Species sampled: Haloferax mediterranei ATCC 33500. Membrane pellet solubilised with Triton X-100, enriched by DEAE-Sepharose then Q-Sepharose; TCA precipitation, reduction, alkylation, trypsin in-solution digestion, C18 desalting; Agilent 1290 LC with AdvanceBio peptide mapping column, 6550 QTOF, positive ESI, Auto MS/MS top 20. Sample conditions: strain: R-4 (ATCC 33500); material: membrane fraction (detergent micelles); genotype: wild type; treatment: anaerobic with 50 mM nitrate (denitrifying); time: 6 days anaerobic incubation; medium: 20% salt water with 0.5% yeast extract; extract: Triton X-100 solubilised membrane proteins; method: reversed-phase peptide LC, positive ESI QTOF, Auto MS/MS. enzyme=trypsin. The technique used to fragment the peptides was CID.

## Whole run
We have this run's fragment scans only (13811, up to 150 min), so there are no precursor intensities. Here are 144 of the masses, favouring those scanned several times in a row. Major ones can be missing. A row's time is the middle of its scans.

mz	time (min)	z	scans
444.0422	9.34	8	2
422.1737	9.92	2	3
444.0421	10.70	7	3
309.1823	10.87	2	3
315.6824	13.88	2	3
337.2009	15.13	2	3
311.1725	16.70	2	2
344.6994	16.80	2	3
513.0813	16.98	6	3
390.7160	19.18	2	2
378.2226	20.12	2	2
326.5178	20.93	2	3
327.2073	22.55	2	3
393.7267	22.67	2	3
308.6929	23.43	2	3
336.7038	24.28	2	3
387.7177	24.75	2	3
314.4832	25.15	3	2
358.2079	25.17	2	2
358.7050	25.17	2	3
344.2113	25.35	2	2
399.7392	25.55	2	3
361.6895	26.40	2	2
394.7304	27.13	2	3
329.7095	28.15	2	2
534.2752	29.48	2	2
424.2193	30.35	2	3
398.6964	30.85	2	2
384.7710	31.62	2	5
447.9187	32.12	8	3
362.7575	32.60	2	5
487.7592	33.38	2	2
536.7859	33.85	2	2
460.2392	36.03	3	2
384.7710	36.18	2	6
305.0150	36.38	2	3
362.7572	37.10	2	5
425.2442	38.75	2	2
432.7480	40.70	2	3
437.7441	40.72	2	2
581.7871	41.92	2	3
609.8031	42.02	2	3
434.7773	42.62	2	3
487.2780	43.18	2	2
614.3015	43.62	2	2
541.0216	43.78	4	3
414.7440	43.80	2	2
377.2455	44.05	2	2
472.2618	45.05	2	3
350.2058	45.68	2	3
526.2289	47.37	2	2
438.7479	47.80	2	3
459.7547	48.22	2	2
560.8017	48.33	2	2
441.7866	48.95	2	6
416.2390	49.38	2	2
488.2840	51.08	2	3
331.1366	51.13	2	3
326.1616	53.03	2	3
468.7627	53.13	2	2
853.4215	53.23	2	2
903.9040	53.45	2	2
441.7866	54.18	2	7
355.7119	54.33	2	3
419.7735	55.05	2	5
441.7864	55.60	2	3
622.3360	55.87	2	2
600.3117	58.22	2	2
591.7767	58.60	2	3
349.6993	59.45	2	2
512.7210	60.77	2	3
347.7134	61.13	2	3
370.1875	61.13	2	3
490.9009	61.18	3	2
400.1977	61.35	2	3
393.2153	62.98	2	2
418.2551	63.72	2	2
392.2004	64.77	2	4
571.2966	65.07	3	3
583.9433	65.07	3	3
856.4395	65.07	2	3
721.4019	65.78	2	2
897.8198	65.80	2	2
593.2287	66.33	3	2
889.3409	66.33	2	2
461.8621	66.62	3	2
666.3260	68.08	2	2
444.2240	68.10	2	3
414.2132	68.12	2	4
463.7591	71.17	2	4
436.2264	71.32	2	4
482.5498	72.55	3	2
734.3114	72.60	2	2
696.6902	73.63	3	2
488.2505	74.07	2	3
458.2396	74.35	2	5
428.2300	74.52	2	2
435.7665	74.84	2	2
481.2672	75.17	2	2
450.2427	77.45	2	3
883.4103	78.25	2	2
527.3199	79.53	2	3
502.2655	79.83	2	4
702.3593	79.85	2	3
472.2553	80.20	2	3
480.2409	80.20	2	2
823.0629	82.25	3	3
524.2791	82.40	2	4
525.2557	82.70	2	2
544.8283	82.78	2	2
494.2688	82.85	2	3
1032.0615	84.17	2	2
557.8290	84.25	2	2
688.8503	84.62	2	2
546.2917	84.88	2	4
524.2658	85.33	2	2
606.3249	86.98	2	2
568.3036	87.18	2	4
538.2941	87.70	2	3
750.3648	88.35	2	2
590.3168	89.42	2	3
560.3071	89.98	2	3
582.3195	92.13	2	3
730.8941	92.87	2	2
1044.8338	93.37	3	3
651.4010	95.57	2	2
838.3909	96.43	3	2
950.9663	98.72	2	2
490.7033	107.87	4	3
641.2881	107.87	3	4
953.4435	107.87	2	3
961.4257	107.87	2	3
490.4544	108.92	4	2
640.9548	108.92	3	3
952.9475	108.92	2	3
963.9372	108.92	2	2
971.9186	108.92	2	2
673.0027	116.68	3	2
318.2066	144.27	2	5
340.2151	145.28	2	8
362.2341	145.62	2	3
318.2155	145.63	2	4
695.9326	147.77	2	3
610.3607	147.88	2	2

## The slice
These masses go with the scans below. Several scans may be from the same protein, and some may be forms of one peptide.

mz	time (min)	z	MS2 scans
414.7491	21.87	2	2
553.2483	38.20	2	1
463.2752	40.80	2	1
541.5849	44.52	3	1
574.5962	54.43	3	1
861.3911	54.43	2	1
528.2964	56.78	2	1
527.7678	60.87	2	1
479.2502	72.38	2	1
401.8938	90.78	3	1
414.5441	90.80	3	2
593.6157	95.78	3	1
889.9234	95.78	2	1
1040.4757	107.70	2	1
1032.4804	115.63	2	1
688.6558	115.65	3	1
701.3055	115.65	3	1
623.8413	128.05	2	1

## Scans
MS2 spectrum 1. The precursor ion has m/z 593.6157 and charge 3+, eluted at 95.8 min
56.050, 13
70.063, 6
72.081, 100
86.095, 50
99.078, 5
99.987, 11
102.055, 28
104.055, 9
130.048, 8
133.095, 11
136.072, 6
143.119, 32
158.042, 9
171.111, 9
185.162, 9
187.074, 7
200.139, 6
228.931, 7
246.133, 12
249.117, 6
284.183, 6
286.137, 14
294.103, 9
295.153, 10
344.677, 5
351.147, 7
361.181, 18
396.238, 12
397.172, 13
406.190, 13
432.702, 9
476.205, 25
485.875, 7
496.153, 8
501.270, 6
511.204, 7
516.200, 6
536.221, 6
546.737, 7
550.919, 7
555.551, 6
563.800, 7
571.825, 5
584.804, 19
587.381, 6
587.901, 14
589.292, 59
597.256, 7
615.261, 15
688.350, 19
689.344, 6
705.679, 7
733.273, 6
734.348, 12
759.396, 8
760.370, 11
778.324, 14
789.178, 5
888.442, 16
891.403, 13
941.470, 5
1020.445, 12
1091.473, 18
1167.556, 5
Identified fragments: 72.081 [Imm-V], 86.095 [Imm-L/I], 102.055 [Imm-E], 136.072 [Imm-Y], 143.119 [a2], 171.111 [b2], 286.137 [b3], 295.153 [y5^2], 344.677 [y6^2], 361.181 [y3], 476.205 [y4], 501.270 [y9^2], 589.292 [y5], 597.256 [b6-H2O], 615.261 [b6], 688.350 [y6], 759.396 [y7], 778.324 [b7], 888.442 [y8], 891.403 [b8], 1020.445 [b9], 1091.473 [b10]
Best match: VADAEEYLEAVIDGER
Chance of being right: 0.99
Not ruled out: -

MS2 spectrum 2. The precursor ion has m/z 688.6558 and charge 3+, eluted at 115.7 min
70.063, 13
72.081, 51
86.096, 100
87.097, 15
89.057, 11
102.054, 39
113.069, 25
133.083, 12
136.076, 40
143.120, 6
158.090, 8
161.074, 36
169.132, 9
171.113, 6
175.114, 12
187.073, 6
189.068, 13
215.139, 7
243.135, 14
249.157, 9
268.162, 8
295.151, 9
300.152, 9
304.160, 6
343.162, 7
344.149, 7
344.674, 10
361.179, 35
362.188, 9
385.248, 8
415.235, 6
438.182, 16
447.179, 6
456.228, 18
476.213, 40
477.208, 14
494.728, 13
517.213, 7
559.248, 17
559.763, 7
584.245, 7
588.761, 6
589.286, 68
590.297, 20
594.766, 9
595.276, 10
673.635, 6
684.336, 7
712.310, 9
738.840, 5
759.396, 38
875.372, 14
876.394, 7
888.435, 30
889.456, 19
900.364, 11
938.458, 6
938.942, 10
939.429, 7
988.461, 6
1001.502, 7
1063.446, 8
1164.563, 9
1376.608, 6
Compared with scan 1, the neutral mass is about 285.12 Da heavier. Recurring here: scan 1's y3, y4, y5, y5^2, y7 and y8. Moved by the same mass: scan 1's b2 to 456.228 (b5 here), b6 to 900.364 (b9 here), b7 to 1063.446 (b10 here), b10 to 1376.608 (b13 here).
Identified fragments: 70.063 [Imm-P], 72.081 [Imm-V], 86.096 [Imm-L/I], 102.054 [Imm-E], 136.076 [Imm-Y], 158.090 [y1-NH3], 161.074 [a2], 171.113 [VA internal], 187.073 [AD internal], 189.068 [b2], 215.139 [LE-CO internal], 243.135 [LE internal], 268.162 [PVA internal], 295.151 [y5^2], 300.152 [EAV internal], 304.160 [y2], 361.179 [y3], 456.228 [b5], 476.213 [y4], 589.286 [y5], 738.840 [y13-NH3^2], 759.396 [y7], 888.435 [y8], 900.364 [b9], 938.458 [y17^2], 1063.446 [b10], 1376.608 [b13]
Best match: GMPVADAEEYLEAVIDGER
Chance of being right: 0.99
Not ruled out: -

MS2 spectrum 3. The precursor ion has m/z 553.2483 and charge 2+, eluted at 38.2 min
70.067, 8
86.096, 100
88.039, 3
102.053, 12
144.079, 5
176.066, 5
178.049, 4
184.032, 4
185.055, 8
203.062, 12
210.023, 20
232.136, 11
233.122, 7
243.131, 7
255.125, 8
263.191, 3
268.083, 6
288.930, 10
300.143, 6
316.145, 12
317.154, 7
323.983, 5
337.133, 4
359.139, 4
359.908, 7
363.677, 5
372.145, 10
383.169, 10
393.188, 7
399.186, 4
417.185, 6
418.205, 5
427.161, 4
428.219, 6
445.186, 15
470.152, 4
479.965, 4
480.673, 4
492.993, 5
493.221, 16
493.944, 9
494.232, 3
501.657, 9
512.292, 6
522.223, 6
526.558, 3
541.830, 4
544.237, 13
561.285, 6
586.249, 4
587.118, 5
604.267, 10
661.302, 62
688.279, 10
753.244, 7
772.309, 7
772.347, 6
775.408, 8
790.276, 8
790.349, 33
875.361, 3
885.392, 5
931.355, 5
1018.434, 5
Identified fragments: 86.096 [Imm-L/I], 88.039 [Imm-D], 102.053 [Imm-E], 185.055 [b2-H2O], 243.131 [IE internal], 316.145 [b3], 418.205 [y4], 445.186 [b4], 544.237 [precursor-H2O^2], 661.302 [y6], 772.347 [y7-H2O], 790.349 [y7]
Best match: SDIEGWDAGR
Chance of being right: 0.90
Not ruled out: -

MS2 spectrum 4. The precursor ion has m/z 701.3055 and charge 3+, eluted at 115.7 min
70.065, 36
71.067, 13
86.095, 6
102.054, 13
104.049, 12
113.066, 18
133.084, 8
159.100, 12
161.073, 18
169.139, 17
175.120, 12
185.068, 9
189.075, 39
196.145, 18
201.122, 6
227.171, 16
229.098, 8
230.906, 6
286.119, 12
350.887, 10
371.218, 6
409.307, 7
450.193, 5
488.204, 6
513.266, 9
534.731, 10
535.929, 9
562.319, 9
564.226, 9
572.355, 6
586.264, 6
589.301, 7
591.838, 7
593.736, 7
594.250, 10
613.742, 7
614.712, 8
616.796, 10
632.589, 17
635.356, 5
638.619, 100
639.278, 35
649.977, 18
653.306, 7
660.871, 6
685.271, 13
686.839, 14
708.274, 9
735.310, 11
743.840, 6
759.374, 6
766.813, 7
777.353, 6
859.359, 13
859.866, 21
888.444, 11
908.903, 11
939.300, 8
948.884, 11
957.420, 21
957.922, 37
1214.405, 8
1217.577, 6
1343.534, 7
Identified fragments: 70.065 [Imm-P], 86.095 [Imm-L/I], 102.054 [Imm-E], 161.073 [a2], 175.120 [y1], 286.119 [b3], 589.301 [y5], 638.619 [y17^3], 859.359 [y15^2], 859.866 [y15^2 isotope], 888.444 [y8], 908.903 [y16^2], 957.420 [y17^2], 957.922 [y17^2 isotope], 1343.534 [b12]
Best match: GMPVADAEEYLEAVIDGER with a calcium ion in place of two protons (+37.947 Da) (unlocalised)
Chance of being right: 0.40
Not ruled out: -

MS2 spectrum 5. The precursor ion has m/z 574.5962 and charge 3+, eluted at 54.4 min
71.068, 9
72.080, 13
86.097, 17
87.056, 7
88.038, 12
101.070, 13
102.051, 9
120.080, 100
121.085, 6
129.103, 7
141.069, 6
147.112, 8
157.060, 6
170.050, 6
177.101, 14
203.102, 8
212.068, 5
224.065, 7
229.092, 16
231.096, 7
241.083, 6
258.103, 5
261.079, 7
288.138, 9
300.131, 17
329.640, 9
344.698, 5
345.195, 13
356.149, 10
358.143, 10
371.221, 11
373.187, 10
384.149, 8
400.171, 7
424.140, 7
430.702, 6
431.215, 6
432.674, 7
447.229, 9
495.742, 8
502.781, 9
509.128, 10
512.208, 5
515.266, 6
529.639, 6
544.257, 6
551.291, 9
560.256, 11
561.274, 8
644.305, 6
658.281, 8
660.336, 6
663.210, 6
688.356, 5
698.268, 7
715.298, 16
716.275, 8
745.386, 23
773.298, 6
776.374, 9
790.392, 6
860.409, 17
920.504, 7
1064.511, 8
Identified fragments: 86.097 [Imm-L/I], 87.056 [a1], 88.038 [Imm-D], 101.070 [Imm-Q], 120.080 [Imm-F], 121.085 [Imm-F isotope], 147.112 [y1], 203.102 [TE-CO internal], 212.068 [b2-NH3], 229.092 [b2], 231.096 [TE internal], 300.131 [b3], 371.221 [y3-H2O], 384.149 [b4-NH3], 430.702 [y8^2], 495.742 [y9-NH3^2], 512.208 [b5-H2O], 658.281 [b6], 688.356 [y6], 698.268 [b7-NH3], 715.298 [b7], 745.386 [y7], 860.409 [y8], 1064.511 [y10]
Best match: NNATEQGFDGPAMEIK
Chance of being right: 0.99
Not ruled out: -

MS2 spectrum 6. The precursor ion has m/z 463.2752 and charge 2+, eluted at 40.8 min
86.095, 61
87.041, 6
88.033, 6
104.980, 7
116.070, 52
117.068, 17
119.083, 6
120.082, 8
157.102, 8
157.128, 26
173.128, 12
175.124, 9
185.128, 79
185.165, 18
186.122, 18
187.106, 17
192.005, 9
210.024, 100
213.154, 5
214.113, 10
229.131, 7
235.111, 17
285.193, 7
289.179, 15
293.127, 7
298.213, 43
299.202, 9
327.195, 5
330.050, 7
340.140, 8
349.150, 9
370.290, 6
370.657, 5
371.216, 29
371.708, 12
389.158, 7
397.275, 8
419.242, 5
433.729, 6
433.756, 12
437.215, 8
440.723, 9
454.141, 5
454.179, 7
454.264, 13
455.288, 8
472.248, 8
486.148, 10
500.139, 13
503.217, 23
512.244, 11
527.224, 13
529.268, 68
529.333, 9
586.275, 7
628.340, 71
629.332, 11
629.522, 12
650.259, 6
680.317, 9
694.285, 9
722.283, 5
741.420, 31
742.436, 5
Identified fragments: 86.095 [Imm-L/I], 185.128 [b2], 298.213 [b3], 371.216 [y7^2], 397.275 [b4], 419.242 [y8-NH3^2], 454.264 [precursor-H2O^2], 472.248 [y4], 512.244 [y5-NH3], 529.268 [y5], 628.340 [y6], 741.420 [y7]
Best match: ALIVGPAER
Chance of being right: 0.98
Not ruled out: -

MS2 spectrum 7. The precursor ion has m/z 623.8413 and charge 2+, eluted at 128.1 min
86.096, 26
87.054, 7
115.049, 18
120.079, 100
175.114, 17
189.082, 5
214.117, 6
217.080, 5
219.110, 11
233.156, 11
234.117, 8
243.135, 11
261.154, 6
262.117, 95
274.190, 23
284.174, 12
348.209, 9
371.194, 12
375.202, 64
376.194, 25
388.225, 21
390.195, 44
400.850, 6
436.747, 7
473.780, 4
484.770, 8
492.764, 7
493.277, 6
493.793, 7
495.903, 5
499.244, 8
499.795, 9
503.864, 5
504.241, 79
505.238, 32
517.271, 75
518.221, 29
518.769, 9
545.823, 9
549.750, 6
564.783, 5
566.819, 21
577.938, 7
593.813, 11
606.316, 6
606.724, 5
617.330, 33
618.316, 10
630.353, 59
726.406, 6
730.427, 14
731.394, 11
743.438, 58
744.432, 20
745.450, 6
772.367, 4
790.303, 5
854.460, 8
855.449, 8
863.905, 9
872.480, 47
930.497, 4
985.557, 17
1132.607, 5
Identified fragments: 86.096 [Imm-L/I], 87.054 [a1], 115.049 [b1], 120.079 [Imm-F], 214.117 [NV internal], 243.135 [LE internal], 262.117 [b2], 274.190 [y2], 375.202 [b3], 388.225 [y3], 436.747 [y7^2], 484.770 [y8-NH3^2], 504.241 [b4], 517.271 [y4], 566.819 [y9^2], 617.330 [b5], 630.353 [y5], 726.406 [y6-NH3], 730.427 [b6], 743.438 [y6], 854.460 [y7-H2O], 855.449 [y7-NH3], 872.480 [y7], 985.557 [y8]
Best match: [Carbamyl]-AFLELLENVR
Chance of being right: 0.90
Not ruled out: -

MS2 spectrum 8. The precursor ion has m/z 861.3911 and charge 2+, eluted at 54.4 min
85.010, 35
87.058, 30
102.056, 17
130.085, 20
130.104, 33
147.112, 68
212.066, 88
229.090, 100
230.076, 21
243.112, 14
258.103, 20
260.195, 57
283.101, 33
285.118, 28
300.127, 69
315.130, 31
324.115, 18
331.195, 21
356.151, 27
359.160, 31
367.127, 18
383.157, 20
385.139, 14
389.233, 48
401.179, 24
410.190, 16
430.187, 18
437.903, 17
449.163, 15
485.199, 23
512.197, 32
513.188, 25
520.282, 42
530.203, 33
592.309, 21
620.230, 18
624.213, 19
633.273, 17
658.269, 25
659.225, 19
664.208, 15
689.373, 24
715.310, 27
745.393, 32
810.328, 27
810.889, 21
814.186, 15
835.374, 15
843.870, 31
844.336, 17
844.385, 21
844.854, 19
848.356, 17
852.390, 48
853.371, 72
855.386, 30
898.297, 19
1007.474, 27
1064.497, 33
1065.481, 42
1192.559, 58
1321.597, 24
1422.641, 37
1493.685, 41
Same neutral mass as scan 5, at another charge and at about the same time. Shared peaks include that scan's b2, b3, b6, b7, y1, y7 and y10.
Identified fragments: 130.085 [y1-NH3], 147.112 [y1], 212.066 [b2-NH3], 229.090 [b2], 260.195 [y2], 283.101 [b3-NH3], 300.127 [b3], 315.130 [EQG internal], 383.157 [b4-H2O], 389.233 [y3], 401.179 [b4], 430.187 [ATEQ internal], 512.197 [b5-H2O], 513.188 [b5-NH3], 520.282 [y4], 658.269 [b6], 715.310 [b7], 745.393 [y7], 844.336 [b8-H2O], 852.390 [precursor-H2O^2], 1007.474 [y9], 1064.497 [y10], 1192.559 [y11], 1321.597 [y12], 1422.641 [y13], 1493.685 [y14]
Best match: NNATEQGFDGPAMEIK
Chance of being right: 0.99
Not ruled out: -

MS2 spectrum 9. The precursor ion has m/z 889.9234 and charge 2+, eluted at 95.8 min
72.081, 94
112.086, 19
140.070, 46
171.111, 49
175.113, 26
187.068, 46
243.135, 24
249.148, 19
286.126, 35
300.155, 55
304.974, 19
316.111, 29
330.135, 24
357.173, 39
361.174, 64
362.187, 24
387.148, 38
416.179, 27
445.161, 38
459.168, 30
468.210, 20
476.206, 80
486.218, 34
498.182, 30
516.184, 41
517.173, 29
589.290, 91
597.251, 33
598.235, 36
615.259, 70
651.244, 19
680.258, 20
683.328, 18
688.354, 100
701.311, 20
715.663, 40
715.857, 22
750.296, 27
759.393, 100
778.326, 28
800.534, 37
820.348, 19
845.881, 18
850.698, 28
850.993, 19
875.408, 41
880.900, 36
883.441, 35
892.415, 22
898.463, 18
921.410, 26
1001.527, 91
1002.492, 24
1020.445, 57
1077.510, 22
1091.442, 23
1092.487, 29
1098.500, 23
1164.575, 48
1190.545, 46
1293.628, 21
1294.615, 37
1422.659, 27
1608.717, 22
The same neutral mass as scan 1, in a different charge state and at about the same time. Shared peaks include that scan's b6, b7, b9, y3, y4, y5, y6 and y7.
Identified fragments: 72.081 [Imm-V], 112.086 [Imm-R-NH3], 171.111 [b2], 187.068 [AD internal], 300.155 [EAV internal], 316.111 [DAE internal], 357.173 [b4], 361.174 [y3], 387.148 [ADAE internal], 468.210 [b5-H2O], 476.206 [y4], 486.218 [b5], 589.290 [y5], 597.251 [b6-H2O], 615.259 [b6], 688.354 [y6], 759.393 [y7], 778.326 [b7], 880.900 [precursor-H2O^2], 1001.527 [y9], 1020.445 [b9], 1164.575 [y10], 1190.545 [b11], 1293.628 [y11], 1422.659 [y12], 1608.717 [y14]
Best match: VADAEEYLEAVIDGER
Chance of being right: 0.99
Not ruled out: -

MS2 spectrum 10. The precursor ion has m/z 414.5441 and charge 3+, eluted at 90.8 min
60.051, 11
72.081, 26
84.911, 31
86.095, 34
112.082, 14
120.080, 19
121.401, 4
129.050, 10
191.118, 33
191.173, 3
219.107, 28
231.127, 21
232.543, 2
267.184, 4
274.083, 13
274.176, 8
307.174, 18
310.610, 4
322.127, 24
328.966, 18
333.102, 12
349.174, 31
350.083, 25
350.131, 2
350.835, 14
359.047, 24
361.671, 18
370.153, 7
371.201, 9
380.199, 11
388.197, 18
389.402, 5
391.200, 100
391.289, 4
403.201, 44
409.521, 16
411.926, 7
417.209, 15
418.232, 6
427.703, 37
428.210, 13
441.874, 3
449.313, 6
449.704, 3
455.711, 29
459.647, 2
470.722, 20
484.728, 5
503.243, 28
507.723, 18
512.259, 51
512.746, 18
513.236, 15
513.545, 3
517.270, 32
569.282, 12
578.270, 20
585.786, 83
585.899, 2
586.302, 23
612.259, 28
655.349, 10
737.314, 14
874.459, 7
Identified fragments: nothing assigned
Best match: none found

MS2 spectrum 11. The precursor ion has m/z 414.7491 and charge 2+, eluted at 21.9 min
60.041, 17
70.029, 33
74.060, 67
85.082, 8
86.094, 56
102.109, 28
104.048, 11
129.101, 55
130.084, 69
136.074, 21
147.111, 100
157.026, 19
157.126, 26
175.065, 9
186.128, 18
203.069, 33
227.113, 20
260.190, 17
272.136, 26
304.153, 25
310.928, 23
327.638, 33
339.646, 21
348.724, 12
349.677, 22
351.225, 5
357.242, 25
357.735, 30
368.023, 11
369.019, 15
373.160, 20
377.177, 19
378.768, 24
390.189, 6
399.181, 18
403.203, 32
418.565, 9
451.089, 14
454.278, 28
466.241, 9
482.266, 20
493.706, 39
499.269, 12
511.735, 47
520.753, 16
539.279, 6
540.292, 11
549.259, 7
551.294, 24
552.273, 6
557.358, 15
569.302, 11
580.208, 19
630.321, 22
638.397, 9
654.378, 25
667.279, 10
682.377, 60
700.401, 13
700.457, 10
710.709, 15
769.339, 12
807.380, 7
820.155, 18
Identified fragments: 86.094 [Imm-L/I], 129.101 [y1-H2O], 130.084 [y1-NH3], 147.111 [y1], 260.190 [y2], 272.136 [b2], 348.724 [y6-NH3^2], 357.242 [y6^2], 482.266 [b4], 551.294 [b5-H2O], 552.273 [b5-NH3], 557.358 [y5], 569.302 [b5], 682.377 [b6]
Best match: DRPISLK
Chance of being right: 0.95
Not ruled out: -

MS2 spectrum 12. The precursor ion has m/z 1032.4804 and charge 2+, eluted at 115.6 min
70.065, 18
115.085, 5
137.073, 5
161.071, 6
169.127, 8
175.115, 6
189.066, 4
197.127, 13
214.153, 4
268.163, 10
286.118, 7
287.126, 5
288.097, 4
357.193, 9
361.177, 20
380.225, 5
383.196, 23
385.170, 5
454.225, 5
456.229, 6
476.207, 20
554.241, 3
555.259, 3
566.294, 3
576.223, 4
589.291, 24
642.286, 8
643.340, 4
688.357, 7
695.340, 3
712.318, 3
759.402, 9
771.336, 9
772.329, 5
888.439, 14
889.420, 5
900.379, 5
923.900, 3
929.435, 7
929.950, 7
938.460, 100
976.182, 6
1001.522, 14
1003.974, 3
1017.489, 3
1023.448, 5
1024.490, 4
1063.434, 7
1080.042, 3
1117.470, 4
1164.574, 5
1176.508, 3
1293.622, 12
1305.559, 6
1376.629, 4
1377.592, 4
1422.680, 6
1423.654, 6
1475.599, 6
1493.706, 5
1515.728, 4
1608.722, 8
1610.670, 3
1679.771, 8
The same neutral mass as scan 2, in a different charge state and at about the same time. Shared peaks include that scan's b10, b13, y3, y4, y5, y7, y8 and y17^2.
Identified fragments: 70.065 [Imm-P], 161.071 [a2], 175.115 [y1], 189.066 [b2], 197.127 [PV internal], 268.163 [PVA internal], 286.118 [b3], 361.177 [y3], 454.225 [PVADA internal], 456.229 [b5], 476.207 [y4], 589.291 [y5], 642.286 [b7], 688.357 [y6], 759.402 [y7], 771.336 [b8], 888.439 [y8], 900.379 [b9], 929.435 [y17-H2O^2], 929.950 [y17-NH3^2], 938.460 [y17^2], 1001.522 [y9], 1003.974 [y18^2], 1063.434 [b10], 1164.574 [y10], 1176.508 [b11], 1293.622 [y11], 1305.559 [b12], 1376.629 [b13], 1422.680 [y12], 1493.706 [y13], 1608.722 [y14], 1679.771 [y15]
Best match: GMPVADAEEYLEAVIDGER
Chance of being right: 0.99
Not ruled out: -

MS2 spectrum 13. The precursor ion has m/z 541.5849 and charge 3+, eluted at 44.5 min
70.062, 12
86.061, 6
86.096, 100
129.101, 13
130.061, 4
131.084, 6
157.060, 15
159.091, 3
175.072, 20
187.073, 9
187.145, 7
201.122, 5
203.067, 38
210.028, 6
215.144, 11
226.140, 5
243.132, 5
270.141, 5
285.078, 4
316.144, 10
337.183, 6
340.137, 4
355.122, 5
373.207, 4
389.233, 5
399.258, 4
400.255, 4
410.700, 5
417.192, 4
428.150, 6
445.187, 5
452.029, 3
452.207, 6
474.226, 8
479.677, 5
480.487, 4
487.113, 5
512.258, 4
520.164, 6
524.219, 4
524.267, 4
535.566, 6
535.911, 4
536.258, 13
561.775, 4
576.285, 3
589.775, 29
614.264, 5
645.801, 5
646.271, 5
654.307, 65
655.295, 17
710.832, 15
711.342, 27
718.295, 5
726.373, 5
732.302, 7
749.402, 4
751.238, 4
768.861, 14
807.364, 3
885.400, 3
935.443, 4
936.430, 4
Identified fragments: 70.062 [Imm-P], 86.096 [Imm-L/I], 129.101 [y1-H2O], 159.091 [Imm-W], 175.072 [a2], 187.073 [EG internal], 203.067 [b2], 243.132 [IE internal], 373.207 [y3], 445.187 [b4], 535.911 [precursor-NH3^3], 589.775 [y10^2], 645.801 [y11-NH3^2], 654.307 [y11^2], 749.402 [y6], 935.443 [y8]
Best match: SDIEGWDAGRYPEK
Chance of being right: 0.90
Not ruled out: -

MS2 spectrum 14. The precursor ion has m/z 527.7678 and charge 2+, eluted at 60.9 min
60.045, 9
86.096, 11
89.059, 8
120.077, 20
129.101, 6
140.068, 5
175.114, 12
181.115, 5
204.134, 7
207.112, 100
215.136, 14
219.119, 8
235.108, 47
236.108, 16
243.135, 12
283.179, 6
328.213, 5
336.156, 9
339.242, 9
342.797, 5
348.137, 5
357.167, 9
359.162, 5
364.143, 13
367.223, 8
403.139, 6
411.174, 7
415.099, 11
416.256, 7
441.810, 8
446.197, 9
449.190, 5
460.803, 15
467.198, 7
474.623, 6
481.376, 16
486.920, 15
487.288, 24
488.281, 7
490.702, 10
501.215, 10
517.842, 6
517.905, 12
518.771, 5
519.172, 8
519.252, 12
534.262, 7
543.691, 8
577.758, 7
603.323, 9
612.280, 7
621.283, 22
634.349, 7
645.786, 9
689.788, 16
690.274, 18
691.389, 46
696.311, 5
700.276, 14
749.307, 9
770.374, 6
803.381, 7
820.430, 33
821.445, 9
Identified fragments: 60.045 [a1], 86.096 [Imm-L/I], 207.112 [a2], 235.108 [b2], 336.156 [a3], 519.252 [precursor-NH3^2], 691.389 [y6], 820.430 [y7]
Best match: SFEGFAQLR
Chance of being right: 0.90
Not ruled out: -

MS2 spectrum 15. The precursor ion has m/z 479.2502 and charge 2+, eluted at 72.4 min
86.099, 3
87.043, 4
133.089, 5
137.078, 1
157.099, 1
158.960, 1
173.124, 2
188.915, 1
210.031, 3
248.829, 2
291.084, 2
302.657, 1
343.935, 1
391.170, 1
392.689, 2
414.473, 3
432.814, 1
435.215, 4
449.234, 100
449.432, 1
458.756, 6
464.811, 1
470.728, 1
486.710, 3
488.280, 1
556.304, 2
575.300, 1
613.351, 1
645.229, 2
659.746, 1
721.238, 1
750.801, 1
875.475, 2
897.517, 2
Identified fragments: nothing assigned
Best match: no peptide assigned

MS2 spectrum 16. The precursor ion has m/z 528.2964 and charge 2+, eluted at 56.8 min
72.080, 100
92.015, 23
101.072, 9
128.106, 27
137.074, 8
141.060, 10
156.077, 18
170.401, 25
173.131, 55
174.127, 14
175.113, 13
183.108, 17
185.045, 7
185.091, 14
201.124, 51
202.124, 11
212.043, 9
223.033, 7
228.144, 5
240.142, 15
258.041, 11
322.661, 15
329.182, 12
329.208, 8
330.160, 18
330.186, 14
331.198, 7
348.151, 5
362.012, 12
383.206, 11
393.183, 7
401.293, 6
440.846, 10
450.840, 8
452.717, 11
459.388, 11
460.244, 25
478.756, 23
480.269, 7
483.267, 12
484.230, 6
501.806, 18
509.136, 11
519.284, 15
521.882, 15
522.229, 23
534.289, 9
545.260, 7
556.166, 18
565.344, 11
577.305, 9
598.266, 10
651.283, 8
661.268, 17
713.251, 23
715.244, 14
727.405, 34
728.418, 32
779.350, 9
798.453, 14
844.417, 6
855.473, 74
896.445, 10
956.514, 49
Identified fragments: 72.080 [Imm-V], 173.131 [a2], 201.124 [b2], 329.182 [b4], 401.293 [y3], 478.756 [y8^2], 519.284 [precursor-H2O^2], 727.405 [y5], 798.453 [y6], 855.473 [y7], 956.514 [y8]
Best match: VTGAYYLIR
Chance of being right: 0.99
Not ruled out: -

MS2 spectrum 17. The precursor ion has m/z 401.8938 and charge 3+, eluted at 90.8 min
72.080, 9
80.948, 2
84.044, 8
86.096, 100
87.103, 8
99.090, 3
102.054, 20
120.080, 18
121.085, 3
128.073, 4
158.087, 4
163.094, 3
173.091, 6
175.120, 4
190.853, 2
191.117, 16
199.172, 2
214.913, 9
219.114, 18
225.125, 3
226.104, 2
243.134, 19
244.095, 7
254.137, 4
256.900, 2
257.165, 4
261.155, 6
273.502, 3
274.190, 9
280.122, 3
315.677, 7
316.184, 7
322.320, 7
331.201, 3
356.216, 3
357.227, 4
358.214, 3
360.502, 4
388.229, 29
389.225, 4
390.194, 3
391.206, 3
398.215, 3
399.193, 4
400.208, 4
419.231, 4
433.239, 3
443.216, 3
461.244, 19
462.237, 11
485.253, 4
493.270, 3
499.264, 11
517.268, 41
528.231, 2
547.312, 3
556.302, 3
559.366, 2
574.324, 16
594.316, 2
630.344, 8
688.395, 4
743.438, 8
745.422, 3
Against scan 7, the neutral mass is about 43.01 Da lighter. The peaks in common include that scan's y2, y3, y4 and y6. Moved by the same mass: that scan's b2 to 219.114, b4 to 461.244, b5 to 574.324.
Identified fragments: 72.080 [Imm-V], 84.044 [Imm-E-H2O], 86.096 [Imm-L/I], 102.054 [Imm-E], 120.080 [Imm-F], 121.085 [Imm-F isotope], 175.120 [y1], 191.117 [a2], 219.114 [b2], 225.125 [LE-H2O internal], 243.134 [LE internal], 244.095 [EN internal], 257.165 [y2-NH3], 274.190 [y2], 315.677 [y5^2], 356.216 [LEL internal], 388.229 [y3], 461.244 [b4], 499.264 [y4-H2O], 517.268 [y4], 556.302 [b5-H2O], 574.324 [b5], 743.438 [y6]
Best match: AFLELLENVR
Chance of being right: 0.99
Not ruled out: -

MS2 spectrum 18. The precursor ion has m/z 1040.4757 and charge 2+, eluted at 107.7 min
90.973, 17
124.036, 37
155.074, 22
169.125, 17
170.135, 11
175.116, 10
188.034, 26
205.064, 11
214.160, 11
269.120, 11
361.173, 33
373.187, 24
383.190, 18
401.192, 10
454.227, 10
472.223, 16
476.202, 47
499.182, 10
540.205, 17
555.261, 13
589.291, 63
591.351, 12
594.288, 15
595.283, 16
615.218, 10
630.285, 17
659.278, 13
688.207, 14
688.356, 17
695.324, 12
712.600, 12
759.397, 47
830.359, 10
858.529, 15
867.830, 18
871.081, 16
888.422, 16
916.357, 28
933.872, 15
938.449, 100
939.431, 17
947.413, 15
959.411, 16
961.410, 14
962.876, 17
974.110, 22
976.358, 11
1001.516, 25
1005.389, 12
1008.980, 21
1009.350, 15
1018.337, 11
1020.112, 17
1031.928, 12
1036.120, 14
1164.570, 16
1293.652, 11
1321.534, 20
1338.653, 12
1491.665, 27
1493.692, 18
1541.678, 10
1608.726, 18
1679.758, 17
Against scan 12, this peptide measures about 15.99 Da heavier. Recurring here: scan 12's y7, y8, y9, y10, y13, y14, y15 and y17^2. Moved by the same mass: scan 12's b2 to 205.064, b5 to 472.223, b9 to 916.357, b12 to 1321.534.
Identified fragments: 175.116 [y1], 205.064 [b2], 361.173 [y3], 373.187 [a4], 383.190 [PVAD internal], 401.192 [b4], 454.227 [PVADA internal], 472.223 [b5], 476.202 [y4], 589.291 [y5], 688.356 [y6], 759.397 [y7], 888.422 [y8], 916.357 [b9], 938.449 [y17^2], 1001.516 [y9], 1164.570 [y10], 1293.652 [y11], 1321.534 [b12], 1491.665 [b14], 1493.692 [y13], 1608.726 [y14], 1679.758 [y15]
Best match: GM[Oxidation]PVADAEEYLEAVIDGER
Chance of being right: 0.99
Not ruled out: -

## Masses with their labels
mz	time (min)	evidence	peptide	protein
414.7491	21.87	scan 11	DRPISLK	rpl22P
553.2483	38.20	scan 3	SDIEGWDAGR	rpl22P
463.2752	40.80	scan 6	ALIVGPAER	Transporter (I3RB05)
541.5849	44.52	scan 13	SDIEGWDAGRYPEK	rpl22P
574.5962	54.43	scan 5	NNATEQGFDGPAMEIK	rpl22P
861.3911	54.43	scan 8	NNATEQGFDGPAMEIK	rpl22P
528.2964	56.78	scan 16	VTGAYYLIR	Transporter (I3RB05)
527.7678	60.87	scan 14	SFEGFAQLR	Transporter (I3RB05)
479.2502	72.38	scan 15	no label	-
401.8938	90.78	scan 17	AFLELLENVR	rpl22P
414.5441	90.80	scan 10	no label	-
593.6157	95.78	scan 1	VADAEEYLEAVIDGER	rpl22P
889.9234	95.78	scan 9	VADAEEYLEAVIDGER	rpl22P
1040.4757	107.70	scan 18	GM[Oxidation]PVADAEEYLEAVIDGER	rpl22P
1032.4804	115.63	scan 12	GMPVADAEEYLEAVIDGER	rpl22P
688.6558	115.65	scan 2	GMPVADAEEYLEAVIDGER	rpl22P
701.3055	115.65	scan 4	GMPVADAEEYLEAVIDGER with a calcium ion in place of two protons (+37.947 Da) (unlocalised) (only a guess)	rpl22P, if the peptide is right
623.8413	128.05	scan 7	[Carbamyl]-AFLELLENVR	rpl22P

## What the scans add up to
- Scans 1, 2, 3, 5, 7, 8, 9, 11, 12, 13, 17 and 18: 7 peptides of Large ribosomal subunit protein uL22 (rpl22P, I3R7Q4). These scans cover residues 21-27, 38-56, 71-84 and 88-113 of its 153 residues. Scan 4 may belong here too.
- Scans 6, 14 and 16: 3 peptides of Transporter (HFX_6293, I3RB05). These scans cover residues 225-233, 363-371 and 377-385 of its 436 residues.